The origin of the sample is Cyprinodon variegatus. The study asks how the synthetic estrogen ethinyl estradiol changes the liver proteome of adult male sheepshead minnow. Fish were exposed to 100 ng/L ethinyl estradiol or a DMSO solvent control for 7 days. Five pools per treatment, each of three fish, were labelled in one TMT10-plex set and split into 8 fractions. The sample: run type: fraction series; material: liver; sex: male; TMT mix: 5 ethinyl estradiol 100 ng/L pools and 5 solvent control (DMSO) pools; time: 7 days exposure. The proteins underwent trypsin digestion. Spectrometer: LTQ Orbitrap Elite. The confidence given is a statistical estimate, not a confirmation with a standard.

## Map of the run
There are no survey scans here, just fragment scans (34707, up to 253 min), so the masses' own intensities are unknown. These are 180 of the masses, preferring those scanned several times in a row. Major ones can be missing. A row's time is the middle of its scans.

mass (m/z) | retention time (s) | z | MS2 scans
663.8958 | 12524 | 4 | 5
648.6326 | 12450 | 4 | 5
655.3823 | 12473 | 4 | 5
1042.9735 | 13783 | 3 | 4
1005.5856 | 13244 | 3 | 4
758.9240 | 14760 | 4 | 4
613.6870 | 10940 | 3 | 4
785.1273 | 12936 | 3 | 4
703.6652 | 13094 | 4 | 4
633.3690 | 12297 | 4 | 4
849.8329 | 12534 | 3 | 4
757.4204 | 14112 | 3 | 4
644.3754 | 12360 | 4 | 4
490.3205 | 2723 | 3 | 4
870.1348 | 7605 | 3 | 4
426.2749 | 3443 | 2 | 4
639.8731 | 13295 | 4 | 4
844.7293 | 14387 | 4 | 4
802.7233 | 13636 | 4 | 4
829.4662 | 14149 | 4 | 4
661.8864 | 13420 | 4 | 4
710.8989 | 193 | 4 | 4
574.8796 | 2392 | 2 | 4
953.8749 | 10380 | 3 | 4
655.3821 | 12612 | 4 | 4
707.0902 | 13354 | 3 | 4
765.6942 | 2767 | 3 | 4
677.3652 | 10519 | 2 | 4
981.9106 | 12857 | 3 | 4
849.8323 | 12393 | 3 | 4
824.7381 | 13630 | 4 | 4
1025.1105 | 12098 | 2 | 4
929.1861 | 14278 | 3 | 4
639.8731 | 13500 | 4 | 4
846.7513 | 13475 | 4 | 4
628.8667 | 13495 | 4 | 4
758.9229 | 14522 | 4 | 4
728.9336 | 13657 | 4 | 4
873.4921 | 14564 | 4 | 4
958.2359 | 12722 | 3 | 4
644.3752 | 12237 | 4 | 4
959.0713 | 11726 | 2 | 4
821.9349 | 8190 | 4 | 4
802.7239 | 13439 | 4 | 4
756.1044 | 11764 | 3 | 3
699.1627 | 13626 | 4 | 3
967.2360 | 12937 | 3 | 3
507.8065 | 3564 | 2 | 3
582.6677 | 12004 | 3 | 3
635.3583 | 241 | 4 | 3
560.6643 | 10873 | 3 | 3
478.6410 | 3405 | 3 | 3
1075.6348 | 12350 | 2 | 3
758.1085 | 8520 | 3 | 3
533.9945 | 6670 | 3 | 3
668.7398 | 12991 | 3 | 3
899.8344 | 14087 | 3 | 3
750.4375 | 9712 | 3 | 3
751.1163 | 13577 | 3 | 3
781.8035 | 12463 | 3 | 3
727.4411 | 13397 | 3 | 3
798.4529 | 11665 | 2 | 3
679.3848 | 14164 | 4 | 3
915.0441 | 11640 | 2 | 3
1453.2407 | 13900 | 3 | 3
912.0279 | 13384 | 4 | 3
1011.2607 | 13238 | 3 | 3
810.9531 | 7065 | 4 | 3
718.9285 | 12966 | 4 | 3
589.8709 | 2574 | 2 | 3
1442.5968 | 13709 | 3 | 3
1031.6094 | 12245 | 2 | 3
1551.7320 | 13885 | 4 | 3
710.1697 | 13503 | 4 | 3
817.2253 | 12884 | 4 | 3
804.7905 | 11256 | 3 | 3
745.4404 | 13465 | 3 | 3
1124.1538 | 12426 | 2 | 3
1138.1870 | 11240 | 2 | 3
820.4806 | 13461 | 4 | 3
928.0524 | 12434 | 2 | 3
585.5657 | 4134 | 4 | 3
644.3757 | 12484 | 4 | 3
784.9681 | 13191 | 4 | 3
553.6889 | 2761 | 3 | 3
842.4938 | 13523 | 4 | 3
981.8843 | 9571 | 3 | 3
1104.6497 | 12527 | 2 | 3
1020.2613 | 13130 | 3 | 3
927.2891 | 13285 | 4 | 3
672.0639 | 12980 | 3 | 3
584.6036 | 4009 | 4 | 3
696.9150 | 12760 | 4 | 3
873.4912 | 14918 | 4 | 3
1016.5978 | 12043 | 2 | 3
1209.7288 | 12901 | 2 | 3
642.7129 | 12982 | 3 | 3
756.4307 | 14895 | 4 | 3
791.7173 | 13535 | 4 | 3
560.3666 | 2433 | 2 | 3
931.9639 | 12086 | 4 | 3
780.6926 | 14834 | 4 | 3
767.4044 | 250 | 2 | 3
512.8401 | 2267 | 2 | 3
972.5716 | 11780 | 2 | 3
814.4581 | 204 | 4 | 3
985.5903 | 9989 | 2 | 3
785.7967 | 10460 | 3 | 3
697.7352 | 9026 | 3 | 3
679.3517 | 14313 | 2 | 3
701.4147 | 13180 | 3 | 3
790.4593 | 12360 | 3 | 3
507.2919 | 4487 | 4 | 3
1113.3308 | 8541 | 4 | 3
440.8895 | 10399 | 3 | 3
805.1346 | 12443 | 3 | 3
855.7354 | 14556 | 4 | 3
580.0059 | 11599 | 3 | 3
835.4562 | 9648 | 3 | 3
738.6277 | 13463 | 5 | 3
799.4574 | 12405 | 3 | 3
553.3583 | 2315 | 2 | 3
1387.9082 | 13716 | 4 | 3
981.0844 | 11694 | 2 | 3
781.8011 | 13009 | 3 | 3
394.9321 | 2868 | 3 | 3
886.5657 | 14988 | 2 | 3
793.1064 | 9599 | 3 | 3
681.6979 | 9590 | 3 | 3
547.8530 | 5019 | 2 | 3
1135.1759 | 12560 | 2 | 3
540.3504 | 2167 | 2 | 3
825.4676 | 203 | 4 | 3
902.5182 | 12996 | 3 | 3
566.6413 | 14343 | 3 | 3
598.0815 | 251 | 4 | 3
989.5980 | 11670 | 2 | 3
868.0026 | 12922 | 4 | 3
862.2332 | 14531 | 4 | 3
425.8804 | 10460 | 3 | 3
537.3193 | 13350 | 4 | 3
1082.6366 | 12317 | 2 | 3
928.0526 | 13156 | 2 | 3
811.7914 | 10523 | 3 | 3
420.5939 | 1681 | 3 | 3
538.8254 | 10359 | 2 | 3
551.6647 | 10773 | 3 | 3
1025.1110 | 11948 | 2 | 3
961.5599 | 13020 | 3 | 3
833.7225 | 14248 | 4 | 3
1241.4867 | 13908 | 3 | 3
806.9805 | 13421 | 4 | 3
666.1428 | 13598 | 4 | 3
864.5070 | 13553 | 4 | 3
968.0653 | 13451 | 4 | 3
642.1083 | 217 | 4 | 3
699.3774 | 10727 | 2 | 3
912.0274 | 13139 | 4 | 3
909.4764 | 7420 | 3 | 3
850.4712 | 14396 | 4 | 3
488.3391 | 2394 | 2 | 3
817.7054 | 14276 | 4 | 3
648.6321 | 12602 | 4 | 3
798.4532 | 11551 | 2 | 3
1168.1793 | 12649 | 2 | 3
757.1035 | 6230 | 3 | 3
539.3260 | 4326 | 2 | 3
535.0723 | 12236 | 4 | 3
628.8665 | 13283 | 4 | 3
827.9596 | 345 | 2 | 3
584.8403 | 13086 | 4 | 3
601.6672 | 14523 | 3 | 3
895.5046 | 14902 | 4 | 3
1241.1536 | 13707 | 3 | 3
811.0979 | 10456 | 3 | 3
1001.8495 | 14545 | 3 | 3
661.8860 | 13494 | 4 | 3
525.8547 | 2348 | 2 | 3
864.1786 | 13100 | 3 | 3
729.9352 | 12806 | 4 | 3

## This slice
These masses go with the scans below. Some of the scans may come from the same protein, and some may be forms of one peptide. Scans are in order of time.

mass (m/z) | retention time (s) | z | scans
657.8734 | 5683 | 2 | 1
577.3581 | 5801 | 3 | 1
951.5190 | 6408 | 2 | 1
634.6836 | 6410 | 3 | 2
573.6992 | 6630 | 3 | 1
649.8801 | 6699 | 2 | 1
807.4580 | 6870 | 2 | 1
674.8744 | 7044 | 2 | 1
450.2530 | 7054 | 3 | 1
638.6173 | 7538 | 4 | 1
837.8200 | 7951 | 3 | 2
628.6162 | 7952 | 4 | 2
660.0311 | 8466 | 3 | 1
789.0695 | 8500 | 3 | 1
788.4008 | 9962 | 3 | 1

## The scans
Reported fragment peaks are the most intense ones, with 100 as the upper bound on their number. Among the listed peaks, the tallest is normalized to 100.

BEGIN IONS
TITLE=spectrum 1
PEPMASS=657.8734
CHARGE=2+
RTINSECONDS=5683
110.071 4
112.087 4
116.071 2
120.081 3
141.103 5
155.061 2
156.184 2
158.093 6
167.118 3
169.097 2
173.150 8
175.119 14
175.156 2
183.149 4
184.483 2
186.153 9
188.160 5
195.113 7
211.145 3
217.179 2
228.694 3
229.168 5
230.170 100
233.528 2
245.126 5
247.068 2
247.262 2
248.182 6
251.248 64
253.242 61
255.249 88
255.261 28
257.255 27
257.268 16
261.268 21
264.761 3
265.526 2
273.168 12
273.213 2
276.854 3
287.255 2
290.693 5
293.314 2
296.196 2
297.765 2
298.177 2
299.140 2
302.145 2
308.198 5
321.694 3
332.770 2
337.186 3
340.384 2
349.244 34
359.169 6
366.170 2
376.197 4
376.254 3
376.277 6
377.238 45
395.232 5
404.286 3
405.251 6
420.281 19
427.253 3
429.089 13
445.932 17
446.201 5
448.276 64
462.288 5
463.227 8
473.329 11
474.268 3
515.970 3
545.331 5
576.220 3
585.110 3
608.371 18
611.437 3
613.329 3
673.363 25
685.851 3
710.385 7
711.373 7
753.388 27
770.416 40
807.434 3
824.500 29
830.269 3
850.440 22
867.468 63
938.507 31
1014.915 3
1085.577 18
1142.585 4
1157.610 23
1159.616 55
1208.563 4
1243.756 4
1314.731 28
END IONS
Ions assigned:
112.087 → imm. R-NH3
120.081 → imm. F
158.093 → y1-NH3
175.119 → y1
230.170 → cleaved tag
245.126 → y2-NH3
298.177 → int(PIS)
302.145 → y3-NH3
308.198 → int(PPI)
337.186 → y7^2+
349.244 → a1
359.169 → y4-NH3
376.197 → y4
377.238 → b1
395.232 → int(PPIS)
405.251 → int(PPPI)
420.281 → a2
446.201 → y5-NH3
448.276 → b2
463.227 → y5
545.331 → b3
673.363 → y7
753.388 → y8-NH3
770.416 → y8
850.440 → y9-NH3
867.468 → y9
938.507 → y10
1314.731 → prec
Proposed peptide: (+229.16)-FAPPPISGGSR
Probability correct: 99%
Source protein: Fibrinogen beta chain (A0A3Q2G4W3)

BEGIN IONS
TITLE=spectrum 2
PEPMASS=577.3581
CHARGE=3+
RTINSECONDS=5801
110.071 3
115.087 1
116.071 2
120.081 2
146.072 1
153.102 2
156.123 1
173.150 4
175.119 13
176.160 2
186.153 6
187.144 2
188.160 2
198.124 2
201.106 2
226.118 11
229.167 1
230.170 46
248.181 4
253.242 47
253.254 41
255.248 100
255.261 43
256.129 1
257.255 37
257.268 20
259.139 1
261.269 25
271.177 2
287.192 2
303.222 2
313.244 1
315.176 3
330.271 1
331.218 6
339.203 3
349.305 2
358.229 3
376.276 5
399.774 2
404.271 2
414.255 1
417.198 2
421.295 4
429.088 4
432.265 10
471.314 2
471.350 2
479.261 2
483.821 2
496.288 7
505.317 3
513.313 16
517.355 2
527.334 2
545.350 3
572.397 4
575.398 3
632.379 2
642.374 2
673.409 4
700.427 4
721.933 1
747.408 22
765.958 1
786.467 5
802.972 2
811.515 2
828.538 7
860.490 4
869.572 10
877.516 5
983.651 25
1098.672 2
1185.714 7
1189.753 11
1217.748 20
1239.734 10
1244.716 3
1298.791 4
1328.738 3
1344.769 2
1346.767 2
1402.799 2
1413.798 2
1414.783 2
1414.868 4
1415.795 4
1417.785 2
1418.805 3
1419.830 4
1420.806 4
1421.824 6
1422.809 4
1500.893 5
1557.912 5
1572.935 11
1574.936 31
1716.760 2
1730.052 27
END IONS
Ions assigned:
175.119 → y1
230.170 → cleaved tag
271.177 → y2-NH3
303.222 → a1
331.218 → b1
404.271 → a2
414.255 → b2-H2O
432.265 → b2
483.821 → y6-NH3^2+
496.288 → y4-NH3
513.313 → y4
517.355 → a3
527.334 → b3-H2O
545.350 → b3
632.379 → b4
700.427 → y10^2+
721.933 → b9^2+
747.408 → b5
860.490 → b6
983.651 → y6
1098.672 → y7
1185.714 → y8
1189.753 → a7
1217.748 → b7
1298.791 → y9
1730.052 → prec
Proposed peptide: (+229.16)-TTISDLK(+229.16)PQIR
Probability correct: 99%
Source protein: Fibrinogen beta chain (A0A3Q2G4W3)

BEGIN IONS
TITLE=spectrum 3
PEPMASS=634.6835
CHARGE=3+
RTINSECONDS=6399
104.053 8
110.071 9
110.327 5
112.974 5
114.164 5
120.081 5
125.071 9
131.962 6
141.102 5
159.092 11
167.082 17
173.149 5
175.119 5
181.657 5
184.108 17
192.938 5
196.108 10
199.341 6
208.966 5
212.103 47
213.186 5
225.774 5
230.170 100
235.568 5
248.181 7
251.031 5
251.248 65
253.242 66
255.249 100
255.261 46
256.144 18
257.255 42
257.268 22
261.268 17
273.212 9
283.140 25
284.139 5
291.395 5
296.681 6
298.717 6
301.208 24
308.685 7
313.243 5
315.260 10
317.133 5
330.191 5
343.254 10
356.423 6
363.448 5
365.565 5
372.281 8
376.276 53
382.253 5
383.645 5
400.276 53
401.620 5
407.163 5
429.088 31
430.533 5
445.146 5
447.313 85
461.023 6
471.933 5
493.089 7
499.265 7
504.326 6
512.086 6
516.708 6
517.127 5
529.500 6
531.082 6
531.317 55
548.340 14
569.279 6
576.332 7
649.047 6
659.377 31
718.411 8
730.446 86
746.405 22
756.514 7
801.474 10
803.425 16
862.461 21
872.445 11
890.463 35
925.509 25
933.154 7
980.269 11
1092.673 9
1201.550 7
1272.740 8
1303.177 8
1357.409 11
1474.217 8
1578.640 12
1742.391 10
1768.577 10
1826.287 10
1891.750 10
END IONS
Ions assigned:
104.053 → imm. M
159.092 → imm. W
230.170 → cleaved tag
273.212 → a1
283.140 → int(PNA)
301.208 → b1
308.685 → y3-NH3^2+
372.281 → a2
376.276 → y1
400.276 → b2
447.313 → y2
531.317 → b3
659.377 → b4
718.411 → a5
730.446 → y4
746.405 → b5
803.425 → b6
862.461 → a7
872.445 → b7-H2O
890.463 → b7
Proposed peptide: (+229.16)-AVMQSGSPNAPWAK(+229.16)
Probability correct: 99%
Source protein: Carboxylic ester hydrolase (A0A3Q2DB06)

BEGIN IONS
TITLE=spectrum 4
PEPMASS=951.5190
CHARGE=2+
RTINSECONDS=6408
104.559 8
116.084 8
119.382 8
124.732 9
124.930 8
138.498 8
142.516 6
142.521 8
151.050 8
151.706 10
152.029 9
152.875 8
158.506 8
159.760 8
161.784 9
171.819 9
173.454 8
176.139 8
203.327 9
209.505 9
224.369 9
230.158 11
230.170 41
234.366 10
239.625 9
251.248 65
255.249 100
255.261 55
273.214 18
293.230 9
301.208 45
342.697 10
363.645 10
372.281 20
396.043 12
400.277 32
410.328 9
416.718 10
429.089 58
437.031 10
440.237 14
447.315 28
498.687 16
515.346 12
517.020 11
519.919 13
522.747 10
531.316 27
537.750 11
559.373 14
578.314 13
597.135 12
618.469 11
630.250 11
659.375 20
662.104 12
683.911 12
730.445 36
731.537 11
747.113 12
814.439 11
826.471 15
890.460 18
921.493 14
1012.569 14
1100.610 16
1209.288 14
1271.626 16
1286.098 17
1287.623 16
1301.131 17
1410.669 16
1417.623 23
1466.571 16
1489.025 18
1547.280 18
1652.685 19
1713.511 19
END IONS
The same neutral mass as scan 3, in a different charge state and at about the same time. The peaks in common include scan 3's b1, b2, b3, b4, b7, y2 and y4.
Ions assigned:
230.170 → cleaved tag
273.214 → a1
301.208 → b1
372.281 → a2
400.277 → b2
447.315 → y2
531.316 → b3
659.375 → b4
730.445 → y4
890.460 → b7
1012.569 → y7
Proposed peptide: (+229.16)-AVMQSGSPNAPWAK(+229.16)
Probability correct: 99%
Source protein: Carboxylic ester hydrolase (A0A3Q2DB06)

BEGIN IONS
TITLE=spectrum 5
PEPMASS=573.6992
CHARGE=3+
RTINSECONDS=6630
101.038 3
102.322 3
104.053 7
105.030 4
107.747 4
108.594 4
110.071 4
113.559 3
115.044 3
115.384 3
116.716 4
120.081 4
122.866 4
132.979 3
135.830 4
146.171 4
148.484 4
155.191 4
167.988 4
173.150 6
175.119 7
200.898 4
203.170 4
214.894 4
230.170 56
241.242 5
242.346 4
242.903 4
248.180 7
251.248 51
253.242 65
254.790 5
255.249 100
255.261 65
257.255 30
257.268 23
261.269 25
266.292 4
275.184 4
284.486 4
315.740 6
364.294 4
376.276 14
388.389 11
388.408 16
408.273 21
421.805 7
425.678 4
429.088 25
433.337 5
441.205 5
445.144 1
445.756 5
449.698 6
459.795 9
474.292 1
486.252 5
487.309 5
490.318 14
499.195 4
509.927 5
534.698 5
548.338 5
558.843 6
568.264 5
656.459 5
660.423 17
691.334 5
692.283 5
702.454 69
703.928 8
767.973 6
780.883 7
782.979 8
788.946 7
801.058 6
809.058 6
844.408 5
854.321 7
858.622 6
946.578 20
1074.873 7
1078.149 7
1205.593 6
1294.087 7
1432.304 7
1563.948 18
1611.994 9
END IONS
Ions assigned:
104.053 → imm. M
230.170 → cleaved tag
376.276 → y1
408.273 → b3^2+
490.318 → y2
558.843 → b6^2+
660.423 → y4
702.454 → b2
946.578 → b4
Proposed peptide: (+229.16)-K(+229.16)DLMIGLNK(+229.16)
Probability correct: 95%
Source protein: Carboxylic ester hydrolase (A0A3Q2DB06)

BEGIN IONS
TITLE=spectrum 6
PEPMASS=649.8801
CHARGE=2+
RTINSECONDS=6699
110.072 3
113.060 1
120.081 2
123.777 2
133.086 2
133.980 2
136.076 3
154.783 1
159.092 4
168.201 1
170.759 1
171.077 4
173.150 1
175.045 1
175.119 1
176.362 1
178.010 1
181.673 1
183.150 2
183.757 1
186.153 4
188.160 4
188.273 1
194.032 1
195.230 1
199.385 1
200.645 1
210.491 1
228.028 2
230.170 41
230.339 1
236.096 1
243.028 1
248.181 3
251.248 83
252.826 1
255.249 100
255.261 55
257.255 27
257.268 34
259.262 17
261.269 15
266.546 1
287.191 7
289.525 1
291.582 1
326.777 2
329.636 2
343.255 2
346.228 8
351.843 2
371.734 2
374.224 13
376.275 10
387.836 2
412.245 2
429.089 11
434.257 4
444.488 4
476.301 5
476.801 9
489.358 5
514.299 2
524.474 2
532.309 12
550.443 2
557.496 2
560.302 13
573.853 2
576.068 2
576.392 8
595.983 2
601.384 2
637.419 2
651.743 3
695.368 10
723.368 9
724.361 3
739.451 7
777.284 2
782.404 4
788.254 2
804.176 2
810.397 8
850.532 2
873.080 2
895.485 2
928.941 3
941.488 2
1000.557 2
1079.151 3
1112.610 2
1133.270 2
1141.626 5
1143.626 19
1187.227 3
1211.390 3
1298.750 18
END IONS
Ions assigned:
136.076 → imm. Y
159.092 → imm. W
230.170 → cleaved tag
287.191 → b1
346.228 → a2
374.224 → b2
376.275 → y1
489.358 → y2
532.309 → a3
560.302 → b3
576.392 → y3
695.368 → a4
723.368 → b4
739.451 → y4
782.404 → a5
810.397 → b5
1298.750 → prec
Proposed peptide: (+229.16)-GSWYSLK(+229.16)
Probability correct: 98%
Source protein: Fibrinogen beta chain (A0A3Q2G4W3)

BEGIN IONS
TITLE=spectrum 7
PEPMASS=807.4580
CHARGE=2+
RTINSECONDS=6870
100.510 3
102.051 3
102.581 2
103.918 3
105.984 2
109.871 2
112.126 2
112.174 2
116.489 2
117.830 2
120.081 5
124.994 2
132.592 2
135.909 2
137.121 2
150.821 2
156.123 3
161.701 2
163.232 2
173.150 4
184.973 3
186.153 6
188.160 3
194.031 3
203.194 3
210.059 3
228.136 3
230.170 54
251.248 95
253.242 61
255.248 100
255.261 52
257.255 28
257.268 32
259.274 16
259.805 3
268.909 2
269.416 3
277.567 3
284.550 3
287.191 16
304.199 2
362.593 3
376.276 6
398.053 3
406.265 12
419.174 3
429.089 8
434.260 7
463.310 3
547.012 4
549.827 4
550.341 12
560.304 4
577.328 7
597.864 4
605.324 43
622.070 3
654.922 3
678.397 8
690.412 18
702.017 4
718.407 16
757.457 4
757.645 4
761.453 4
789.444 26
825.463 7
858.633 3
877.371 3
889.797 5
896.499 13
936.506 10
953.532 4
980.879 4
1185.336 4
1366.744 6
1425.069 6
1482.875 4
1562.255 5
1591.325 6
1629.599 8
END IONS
Ions assigned:
120.081 → imm. F
230.170 → cleaved tag
287.191 → b1
376.276 → y1
406.265 → a2
434.260 → b2
463.310 → y2
550.341 → y3
577.328 → a4
605.324 → b4
678.397 → y4
690.412 → a5
718.407 → b5
761.453 → a6
789.444 → b6
825.463 → y5
896.499 → y6
936.506 → b7
Proposed peptide: (+229.16)-GFGNIAFQSSK(+229.16)
Probability correct: 99%
Source protein: Fibrinogen beta chain (A0A3Q2G4W3)

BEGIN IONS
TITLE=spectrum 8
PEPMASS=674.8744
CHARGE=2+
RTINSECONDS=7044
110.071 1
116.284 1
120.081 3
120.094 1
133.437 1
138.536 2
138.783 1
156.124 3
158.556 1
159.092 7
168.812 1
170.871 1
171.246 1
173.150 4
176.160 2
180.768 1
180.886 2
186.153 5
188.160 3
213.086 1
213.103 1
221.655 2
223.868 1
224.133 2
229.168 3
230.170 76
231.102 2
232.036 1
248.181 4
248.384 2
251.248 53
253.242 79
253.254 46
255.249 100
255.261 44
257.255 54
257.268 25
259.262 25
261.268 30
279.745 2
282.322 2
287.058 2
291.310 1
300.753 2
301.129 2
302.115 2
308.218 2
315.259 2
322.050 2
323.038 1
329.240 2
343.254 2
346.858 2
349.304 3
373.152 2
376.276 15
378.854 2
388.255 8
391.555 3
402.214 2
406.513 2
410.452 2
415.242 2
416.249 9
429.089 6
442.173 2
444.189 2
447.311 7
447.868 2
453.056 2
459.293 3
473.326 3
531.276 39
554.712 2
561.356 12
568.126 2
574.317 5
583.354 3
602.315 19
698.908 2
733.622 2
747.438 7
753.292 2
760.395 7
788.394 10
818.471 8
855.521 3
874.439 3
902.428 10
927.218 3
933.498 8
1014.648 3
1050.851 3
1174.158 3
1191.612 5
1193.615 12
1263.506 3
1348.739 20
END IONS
Ions assigned:
159.092 → imm. W
230.170 → cleaved tag
376.276 → y1
388.255 → a1
416.249 → b1
447.311 → y2
531.276 → b2
561.356 → y3
574.317 → a3
602.315 → b3
747.438 → y4
760.395 → a4
788.394 → b4
818.471 → y5
874.439 → a5
902.428 → b5
933.498 → y6
1348.739 → prec
Proposed peptide: (+229.16)-WDAWNAK(+229.16)
Probability correct: 99%
Source protein: Diazepam binding inhibitor, acyl-CoA binding protein (A0A3Q2GR28)

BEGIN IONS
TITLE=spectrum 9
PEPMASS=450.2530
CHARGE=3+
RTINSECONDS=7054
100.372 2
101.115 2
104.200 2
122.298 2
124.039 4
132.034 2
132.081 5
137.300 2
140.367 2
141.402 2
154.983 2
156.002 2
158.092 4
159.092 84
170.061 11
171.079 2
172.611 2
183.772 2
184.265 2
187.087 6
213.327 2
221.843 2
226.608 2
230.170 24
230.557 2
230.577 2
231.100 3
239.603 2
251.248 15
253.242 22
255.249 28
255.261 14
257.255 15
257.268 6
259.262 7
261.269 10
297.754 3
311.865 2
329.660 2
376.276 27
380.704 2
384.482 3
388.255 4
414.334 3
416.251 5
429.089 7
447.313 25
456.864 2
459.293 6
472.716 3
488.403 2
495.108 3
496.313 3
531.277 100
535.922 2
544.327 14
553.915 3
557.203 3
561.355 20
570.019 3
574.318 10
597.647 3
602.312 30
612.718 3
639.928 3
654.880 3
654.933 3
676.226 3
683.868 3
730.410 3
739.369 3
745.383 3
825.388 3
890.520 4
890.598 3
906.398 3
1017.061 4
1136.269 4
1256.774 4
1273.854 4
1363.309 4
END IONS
The same neutral mass as scan 8, at another charge and at about the same time. The peaks in common include that scan's b1, b2, b3, y1, y2 and y3.
Ions assigned:
159.092 → imm. W
230.170 → cleaved tag
376.276 → y1
388.255 → a1
416.251 → b1
447.313 → y2
531.277 → b2
544.327 → y3-NH3
561.355 → y3
574.318 → a3
602.312 → b3
730.410 → y4-NH3
Proposed peptide: (+229.16)-WDAWNAK(+229.16)
Probability correct: 98%
Source protein: Diazepam binding inhibitor, acyl-CoA binding protein (A0A3Q2GR28)

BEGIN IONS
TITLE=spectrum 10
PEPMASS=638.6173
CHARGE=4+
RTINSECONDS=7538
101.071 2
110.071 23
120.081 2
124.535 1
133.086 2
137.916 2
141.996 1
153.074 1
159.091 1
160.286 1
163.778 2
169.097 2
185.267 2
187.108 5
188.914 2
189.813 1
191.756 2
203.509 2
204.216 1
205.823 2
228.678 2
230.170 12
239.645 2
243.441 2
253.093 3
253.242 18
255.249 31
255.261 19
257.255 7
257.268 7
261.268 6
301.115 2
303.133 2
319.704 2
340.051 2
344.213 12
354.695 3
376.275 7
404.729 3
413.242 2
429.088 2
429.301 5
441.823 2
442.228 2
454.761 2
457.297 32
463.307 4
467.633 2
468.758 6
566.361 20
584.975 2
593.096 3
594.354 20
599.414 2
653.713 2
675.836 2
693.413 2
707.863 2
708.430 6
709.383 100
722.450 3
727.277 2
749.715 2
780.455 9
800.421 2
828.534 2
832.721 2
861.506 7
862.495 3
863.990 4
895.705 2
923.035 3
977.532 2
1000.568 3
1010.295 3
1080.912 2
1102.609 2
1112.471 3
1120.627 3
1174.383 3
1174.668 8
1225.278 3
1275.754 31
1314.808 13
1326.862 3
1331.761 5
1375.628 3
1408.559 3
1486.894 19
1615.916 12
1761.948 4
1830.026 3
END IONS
Ions assigned:
101.071 → imm. Q
110.071 → imm. H
169.097 → int(PA)
230.170 → cleaved tag
253.093 → int(HD)
344.213 → b1
376.275 → y1
404.729 → b5^2+
429.301 → a2
457.297 → b2
463.307 → y2
468.758 → b6^2+
566.361 → a3
594.354 → b3
693.413 → y4
708.430 → y11^2+
709.383 → b4
861.506 → y6
863.990 → y14-NH3^2+
1000.568 → y7-NH3
1314.808 → y10
1486.894 → y12
Proposed peptide: (+229.16)-NLHDVQEATALIRPAVMSK(+229.16)
Probability correct: 99%
Source protein: T-complex protein 1 subunit theta (A0A3Q2GCH4)

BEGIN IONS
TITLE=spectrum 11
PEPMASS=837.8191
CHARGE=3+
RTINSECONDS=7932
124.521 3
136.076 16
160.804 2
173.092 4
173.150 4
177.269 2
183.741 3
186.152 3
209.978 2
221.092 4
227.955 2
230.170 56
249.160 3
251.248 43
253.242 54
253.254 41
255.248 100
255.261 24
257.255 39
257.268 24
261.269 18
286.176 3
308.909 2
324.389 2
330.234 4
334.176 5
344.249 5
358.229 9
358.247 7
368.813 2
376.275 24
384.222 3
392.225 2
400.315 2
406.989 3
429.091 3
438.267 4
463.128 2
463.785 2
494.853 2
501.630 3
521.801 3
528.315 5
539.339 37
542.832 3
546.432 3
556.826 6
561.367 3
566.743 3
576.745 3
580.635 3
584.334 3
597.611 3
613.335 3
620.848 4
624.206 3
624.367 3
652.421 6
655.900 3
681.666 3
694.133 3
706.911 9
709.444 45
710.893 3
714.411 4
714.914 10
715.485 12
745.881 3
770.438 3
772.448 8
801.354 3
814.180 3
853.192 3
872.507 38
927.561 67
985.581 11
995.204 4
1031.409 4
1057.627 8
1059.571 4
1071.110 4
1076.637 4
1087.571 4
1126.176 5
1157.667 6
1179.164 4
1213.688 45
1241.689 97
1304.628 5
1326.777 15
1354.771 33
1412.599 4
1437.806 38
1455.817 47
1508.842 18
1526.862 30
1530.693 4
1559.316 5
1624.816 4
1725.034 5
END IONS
Ions assigned:
136.076 → imm. Y
173.092 → int(TA)
221.092 → int(YG)
230.170 → cleaved tag
286.176 → int(LTA)
330.234 → a1
334.176 → int(LYG)
358.229 → b1
358.247 → b2^2+
376.275 → y1
528.315 → b5^2+
539.339 → y2
556.826 → b6^2+
652.421 → y3
709.444 → y4
715.485 → b2
872.507 → y5
927.561 → b4
1157.667 → y8
1213.688 → a7
1241.689 → b7
1326.777 → a8
1354.771 → b8
1437.806 → b9-H2O
1455.817 → b9
1508.842 → b10-H2O
1526.862 → b10
Proposed peptide: (+229.16)-QK(+229.16)PDQGELTALYGLYK(+229.16)
Probability correct: 99%
Source protein: Diazepam binding inhibitor, acyl-CoA binding protein (A0A3Q2GR28)

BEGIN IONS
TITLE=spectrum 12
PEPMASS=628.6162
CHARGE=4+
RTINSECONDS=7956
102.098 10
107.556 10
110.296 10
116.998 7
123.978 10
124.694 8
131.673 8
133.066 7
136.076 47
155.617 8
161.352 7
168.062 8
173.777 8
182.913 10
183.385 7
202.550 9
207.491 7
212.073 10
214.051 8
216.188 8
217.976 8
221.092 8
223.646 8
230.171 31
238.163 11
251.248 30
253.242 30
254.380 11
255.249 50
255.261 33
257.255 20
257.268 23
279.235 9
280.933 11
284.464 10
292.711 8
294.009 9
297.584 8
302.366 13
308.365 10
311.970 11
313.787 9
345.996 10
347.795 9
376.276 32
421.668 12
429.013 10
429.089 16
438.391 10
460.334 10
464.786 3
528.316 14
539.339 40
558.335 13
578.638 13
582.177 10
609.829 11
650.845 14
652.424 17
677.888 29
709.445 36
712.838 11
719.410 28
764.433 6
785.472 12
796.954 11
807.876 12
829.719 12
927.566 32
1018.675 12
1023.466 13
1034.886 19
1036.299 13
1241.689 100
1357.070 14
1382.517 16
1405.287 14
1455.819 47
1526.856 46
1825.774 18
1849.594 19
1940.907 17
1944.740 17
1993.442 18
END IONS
Same neutral mass as scan 11, at another charge and at about the same time. Shared peaks include that scan's b5^2+, b7, b9, b10, y1, y2, y3 and y4.
Ions assigned:
136.076 → imm. Y
230.171 → cleaved tag
376.276 → y1
528.316 → b5^2+
539.339 → y2
652.424 → y3
677.888 → b8^2+
709.445 → y4
719.410 → b9-H2O^2+
927.566 → b4
1241.689 → b7
1455.819 → b9
1526.856 → b10
Proposed peptide: (+229.16)-QK(+229.16)PDQGELTALYGLYK(+229.16)
Probability correct: 99%
Source protein: Diazepam binding inhibitor, acyl-CoA binding protein (A0A3Q2GR28)

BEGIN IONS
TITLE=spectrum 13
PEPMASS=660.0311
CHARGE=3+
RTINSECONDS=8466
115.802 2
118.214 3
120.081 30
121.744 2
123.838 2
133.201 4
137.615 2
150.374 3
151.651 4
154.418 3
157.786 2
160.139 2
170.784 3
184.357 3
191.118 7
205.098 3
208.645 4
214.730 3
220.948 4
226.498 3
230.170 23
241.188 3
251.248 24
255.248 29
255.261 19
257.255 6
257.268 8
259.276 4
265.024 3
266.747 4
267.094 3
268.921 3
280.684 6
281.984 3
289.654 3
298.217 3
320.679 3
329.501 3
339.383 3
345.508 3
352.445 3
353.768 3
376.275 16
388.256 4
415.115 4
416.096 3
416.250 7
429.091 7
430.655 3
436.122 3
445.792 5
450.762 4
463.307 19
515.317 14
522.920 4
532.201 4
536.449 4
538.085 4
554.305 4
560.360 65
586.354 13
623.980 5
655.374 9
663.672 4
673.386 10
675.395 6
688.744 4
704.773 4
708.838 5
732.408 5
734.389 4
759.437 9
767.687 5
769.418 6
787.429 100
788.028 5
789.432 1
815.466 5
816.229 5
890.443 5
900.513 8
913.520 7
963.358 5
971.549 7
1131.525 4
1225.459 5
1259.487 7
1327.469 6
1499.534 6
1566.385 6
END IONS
Ions assigned:
120.081 → imm. F
205.098 → int(FG)
230.170 → cleaved tag
280.684 → y3^2+
376.275 → y1
388.256 → a1
416.250 → b1
463.307 → y2
515.317 → b2
560.360 → y3
586.354 → b3
655.374 → b4-H2O
673.386 → b4
732.408 → y5
759.437 → a5
769.418 → b5-H2O
787.429 → b5
789.432 → y6
900.513 → b6
971.549 → b7
Proposed peptide: (+229.16)-WVASNIAAFGGDPSK(+229.16)
Probability correct: 99%
Source protein: Carboxylic ester hydrolase (A0A3Q2DB06)

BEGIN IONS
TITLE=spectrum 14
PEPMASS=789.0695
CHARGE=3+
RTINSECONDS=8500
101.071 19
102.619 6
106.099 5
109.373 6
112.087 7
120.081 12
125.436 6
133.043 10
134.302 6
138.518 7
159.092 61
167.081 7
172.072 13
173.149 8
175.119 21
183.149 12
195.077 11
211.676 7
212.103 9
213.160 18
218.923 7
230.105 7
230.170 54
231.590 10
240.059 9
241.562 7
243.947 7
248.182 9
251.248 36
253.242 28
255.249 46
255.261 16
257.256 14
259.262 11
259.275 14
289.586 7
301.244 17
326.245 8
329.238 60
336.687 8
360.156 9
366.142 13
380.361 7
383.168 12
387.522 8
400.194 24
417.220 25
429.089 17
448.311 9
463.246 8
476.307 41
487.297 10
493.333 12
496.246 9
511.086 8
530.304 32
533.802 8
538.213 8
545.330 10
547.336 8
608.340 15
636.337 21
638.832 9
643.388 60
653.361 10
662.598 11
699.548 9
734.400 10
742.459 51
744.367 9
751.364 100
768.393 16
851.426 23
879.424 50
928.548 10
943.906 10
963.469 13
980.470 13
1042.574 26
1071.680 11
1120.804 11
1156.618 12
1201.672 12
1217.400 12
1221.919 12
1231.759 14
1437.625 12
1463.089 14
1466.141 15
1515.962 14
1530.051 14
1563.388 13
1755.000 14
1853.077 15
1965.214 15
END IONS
Ions assigned:
101.071 → imm. Q
112.087 → imm. R-NH3
120.081 → imm. F
133.043 → imm. C(cam)
159.092 → imm. W
172.072 → int(NG)
175.119 → y1
213.160 → int(VL)
230.170 → cleaved tag
301.244 → a1
326.245 → int(VLI)
329.238 → b1
400.194 → y3-NH3
417.220 → y3
448.311 → a2
476.307 → b2
530.304 → y4
608.340 → a3
636.337 → b3
643.388 → y5
742.459 → y6
751.364 → b4
851.426 → a5
879.424 → b5
980.470 → b6
1042.574 → y9
1156.618 → y10
Proposed peptide: (+229.16)-VFC(+57.02)DQTTQNGGWVLIQNR
Probability correct: 99%
Source protein: Fibrinogen beta chain (A0A3Q2G4W3)

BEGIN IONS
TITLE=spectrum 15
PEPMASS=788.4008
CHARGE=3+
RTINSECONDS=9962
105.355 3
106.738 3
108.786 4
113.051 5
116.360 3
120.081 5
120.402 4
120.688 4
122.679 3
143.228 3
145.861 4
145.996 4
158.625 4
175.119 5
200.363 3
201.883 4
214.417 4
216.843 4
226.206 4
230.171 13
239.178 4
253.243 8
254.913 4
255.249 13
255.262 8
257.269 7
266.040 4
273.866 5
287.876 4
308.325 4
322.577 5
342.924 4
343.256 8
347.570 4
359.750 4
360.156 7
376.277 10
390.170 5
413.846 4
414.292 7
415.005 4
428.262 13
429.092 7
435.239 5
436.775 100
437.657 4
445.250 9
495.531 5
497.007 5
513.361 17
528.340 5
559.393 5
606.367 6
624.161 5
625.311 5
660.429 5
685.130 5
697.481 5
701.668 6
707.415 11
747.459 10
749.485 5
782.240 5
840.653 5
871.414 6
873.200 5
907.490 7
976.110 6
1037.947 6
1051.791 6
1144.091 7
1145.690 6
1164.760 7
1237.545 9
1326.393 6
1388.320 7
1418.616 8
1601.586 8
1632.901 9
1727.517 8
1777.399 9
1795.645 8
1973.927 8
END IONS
Ions assigned:
120.081 → imm. F
230.171 → cleaved tag
343.256 → b1
376.277 → y1
414.292 → b2
513.361 → b3
606.367 → y3
660.429 → b4
707.415 → y4
747.459 → b5
907.490 → b6
Proposed peptide: (+229.16)-IAVFSC(+57.02)PFDC(+57.02)MVTETK(+229.16)
Probability correct: 90%
Source protein: T-complex protein 1 subunit theta (A0A3Q2GCH4)

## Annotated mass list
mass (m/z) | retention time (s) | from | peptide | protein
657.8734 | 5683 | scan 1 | (+229.16)-FAPPPISGGSR | Fibrinogen beta chain (A0A3Q2G4W3)
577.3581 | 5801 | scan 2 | (+229.16)-TTISDLK(+229.16)PQIR | Fibrinogen beta chain (A0A3Q2G4W3)
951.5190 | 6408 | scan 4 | (+229.16)-AVMQSGSPNAPWAK(+229.16) | Carboxylic ester hydrolase (A0A3Q2DB06)
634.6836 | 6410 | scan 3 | (+229.16)-AVMQSGSPNAPWAK(+229.16) | Carboxylic ester hydrolase (A0A3Q2DB06)
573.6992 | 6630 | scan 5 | (+229.16)-K(+229.16)DLMIGLNK(+229.16) | Carboxylic ester hydrolase (A0A3Q2DB06)
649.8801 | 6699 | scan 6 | (+229.16)-GSWYSLK(+229.16) | Fibrinogen beta chain (A0A3Q2G4W3)
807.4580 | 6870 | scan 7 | (+229.16)-GFGNIAFQSSK(+229.16) | Fibrinogen beta chain (A0A3Q2G4W3)
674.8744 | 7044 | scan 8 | (+229.16)-WDAWNAK(+229.16) | Diazepam binding inhibitor, acyl-CoA binding protein (A0A3Q2GR28)
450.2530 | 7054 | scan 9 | (+229.16)-WDAWNAK(+229.16) | Diazepam binding inhibitor, acyl-CoA binding protein (A0A3Q2GR28)
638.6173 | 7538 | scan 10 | (+229.16)-NLHDVQEATALIRPAVMSK(+229.16) | T-complex protein 1 subunit theta (A0A3Q2GCH4)
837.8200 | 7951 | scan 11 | (+229.16)-QK(+229.16)PDQGELTALYGLYK(+229.16) | Diazepam binding inhibitor, acyl-CoA binding protein (A0A3Q2GR28)
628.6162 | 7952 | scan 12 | (+229.16)-QK(+229.16)PDQGELTALYGLYK(+229.16) | Diazepam binding inhibitor, acyl-CoA binding protein (A0A3Q2GR28)
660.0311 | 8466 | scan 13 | (+229.16)-WVASNIAAFGGDPSK(+229.16) | Carboxylic ester hydrolase (A0A3Q2DB06)
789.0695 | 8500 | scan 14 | (+229.16)-VFC(+57.02)DQTTQNGGWVLIQNR | Fibrinogen beta chain (A0A3Q2G4W3)
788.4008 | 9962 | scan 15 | (+229.16)-IAVFSC(+57.02)PFDC(+57.02)MVTETK(+229.16) | T-complex protein 1 subunit theta (A0A3Q2GCH4)

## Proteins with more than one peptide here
- Scans 1, 2, 6, 7 and 14: 5 peptides of Fibrinogen beta chain (A0A3Q2G4W3). These scans cover residues 63-73, 130-140, 273-290, 307-317 and 476-482 of its 495 residues.
- Scans 3, 4, 5 and 13: 3 peptides of Carboxylic ester hydrolase (A0A3Q2DB06). These scans cover residues 199-213, 242-255 and 337-345 of its 582 residues.
- Scans 8, 9, 11 and 12: 2 peptides of Diazepam binding inhibitor, acyl-CoA binding protein (A0A3Q2GR28). These scans cover residues 17-32 and 55-61 of its 86 residues.
- Scans 10 and 15: 2 peptides of T-complex protein 1 subunit theta (A0A3Q2GCH4). These scans cover residues 153-171 and 239-254 of its 558 residues.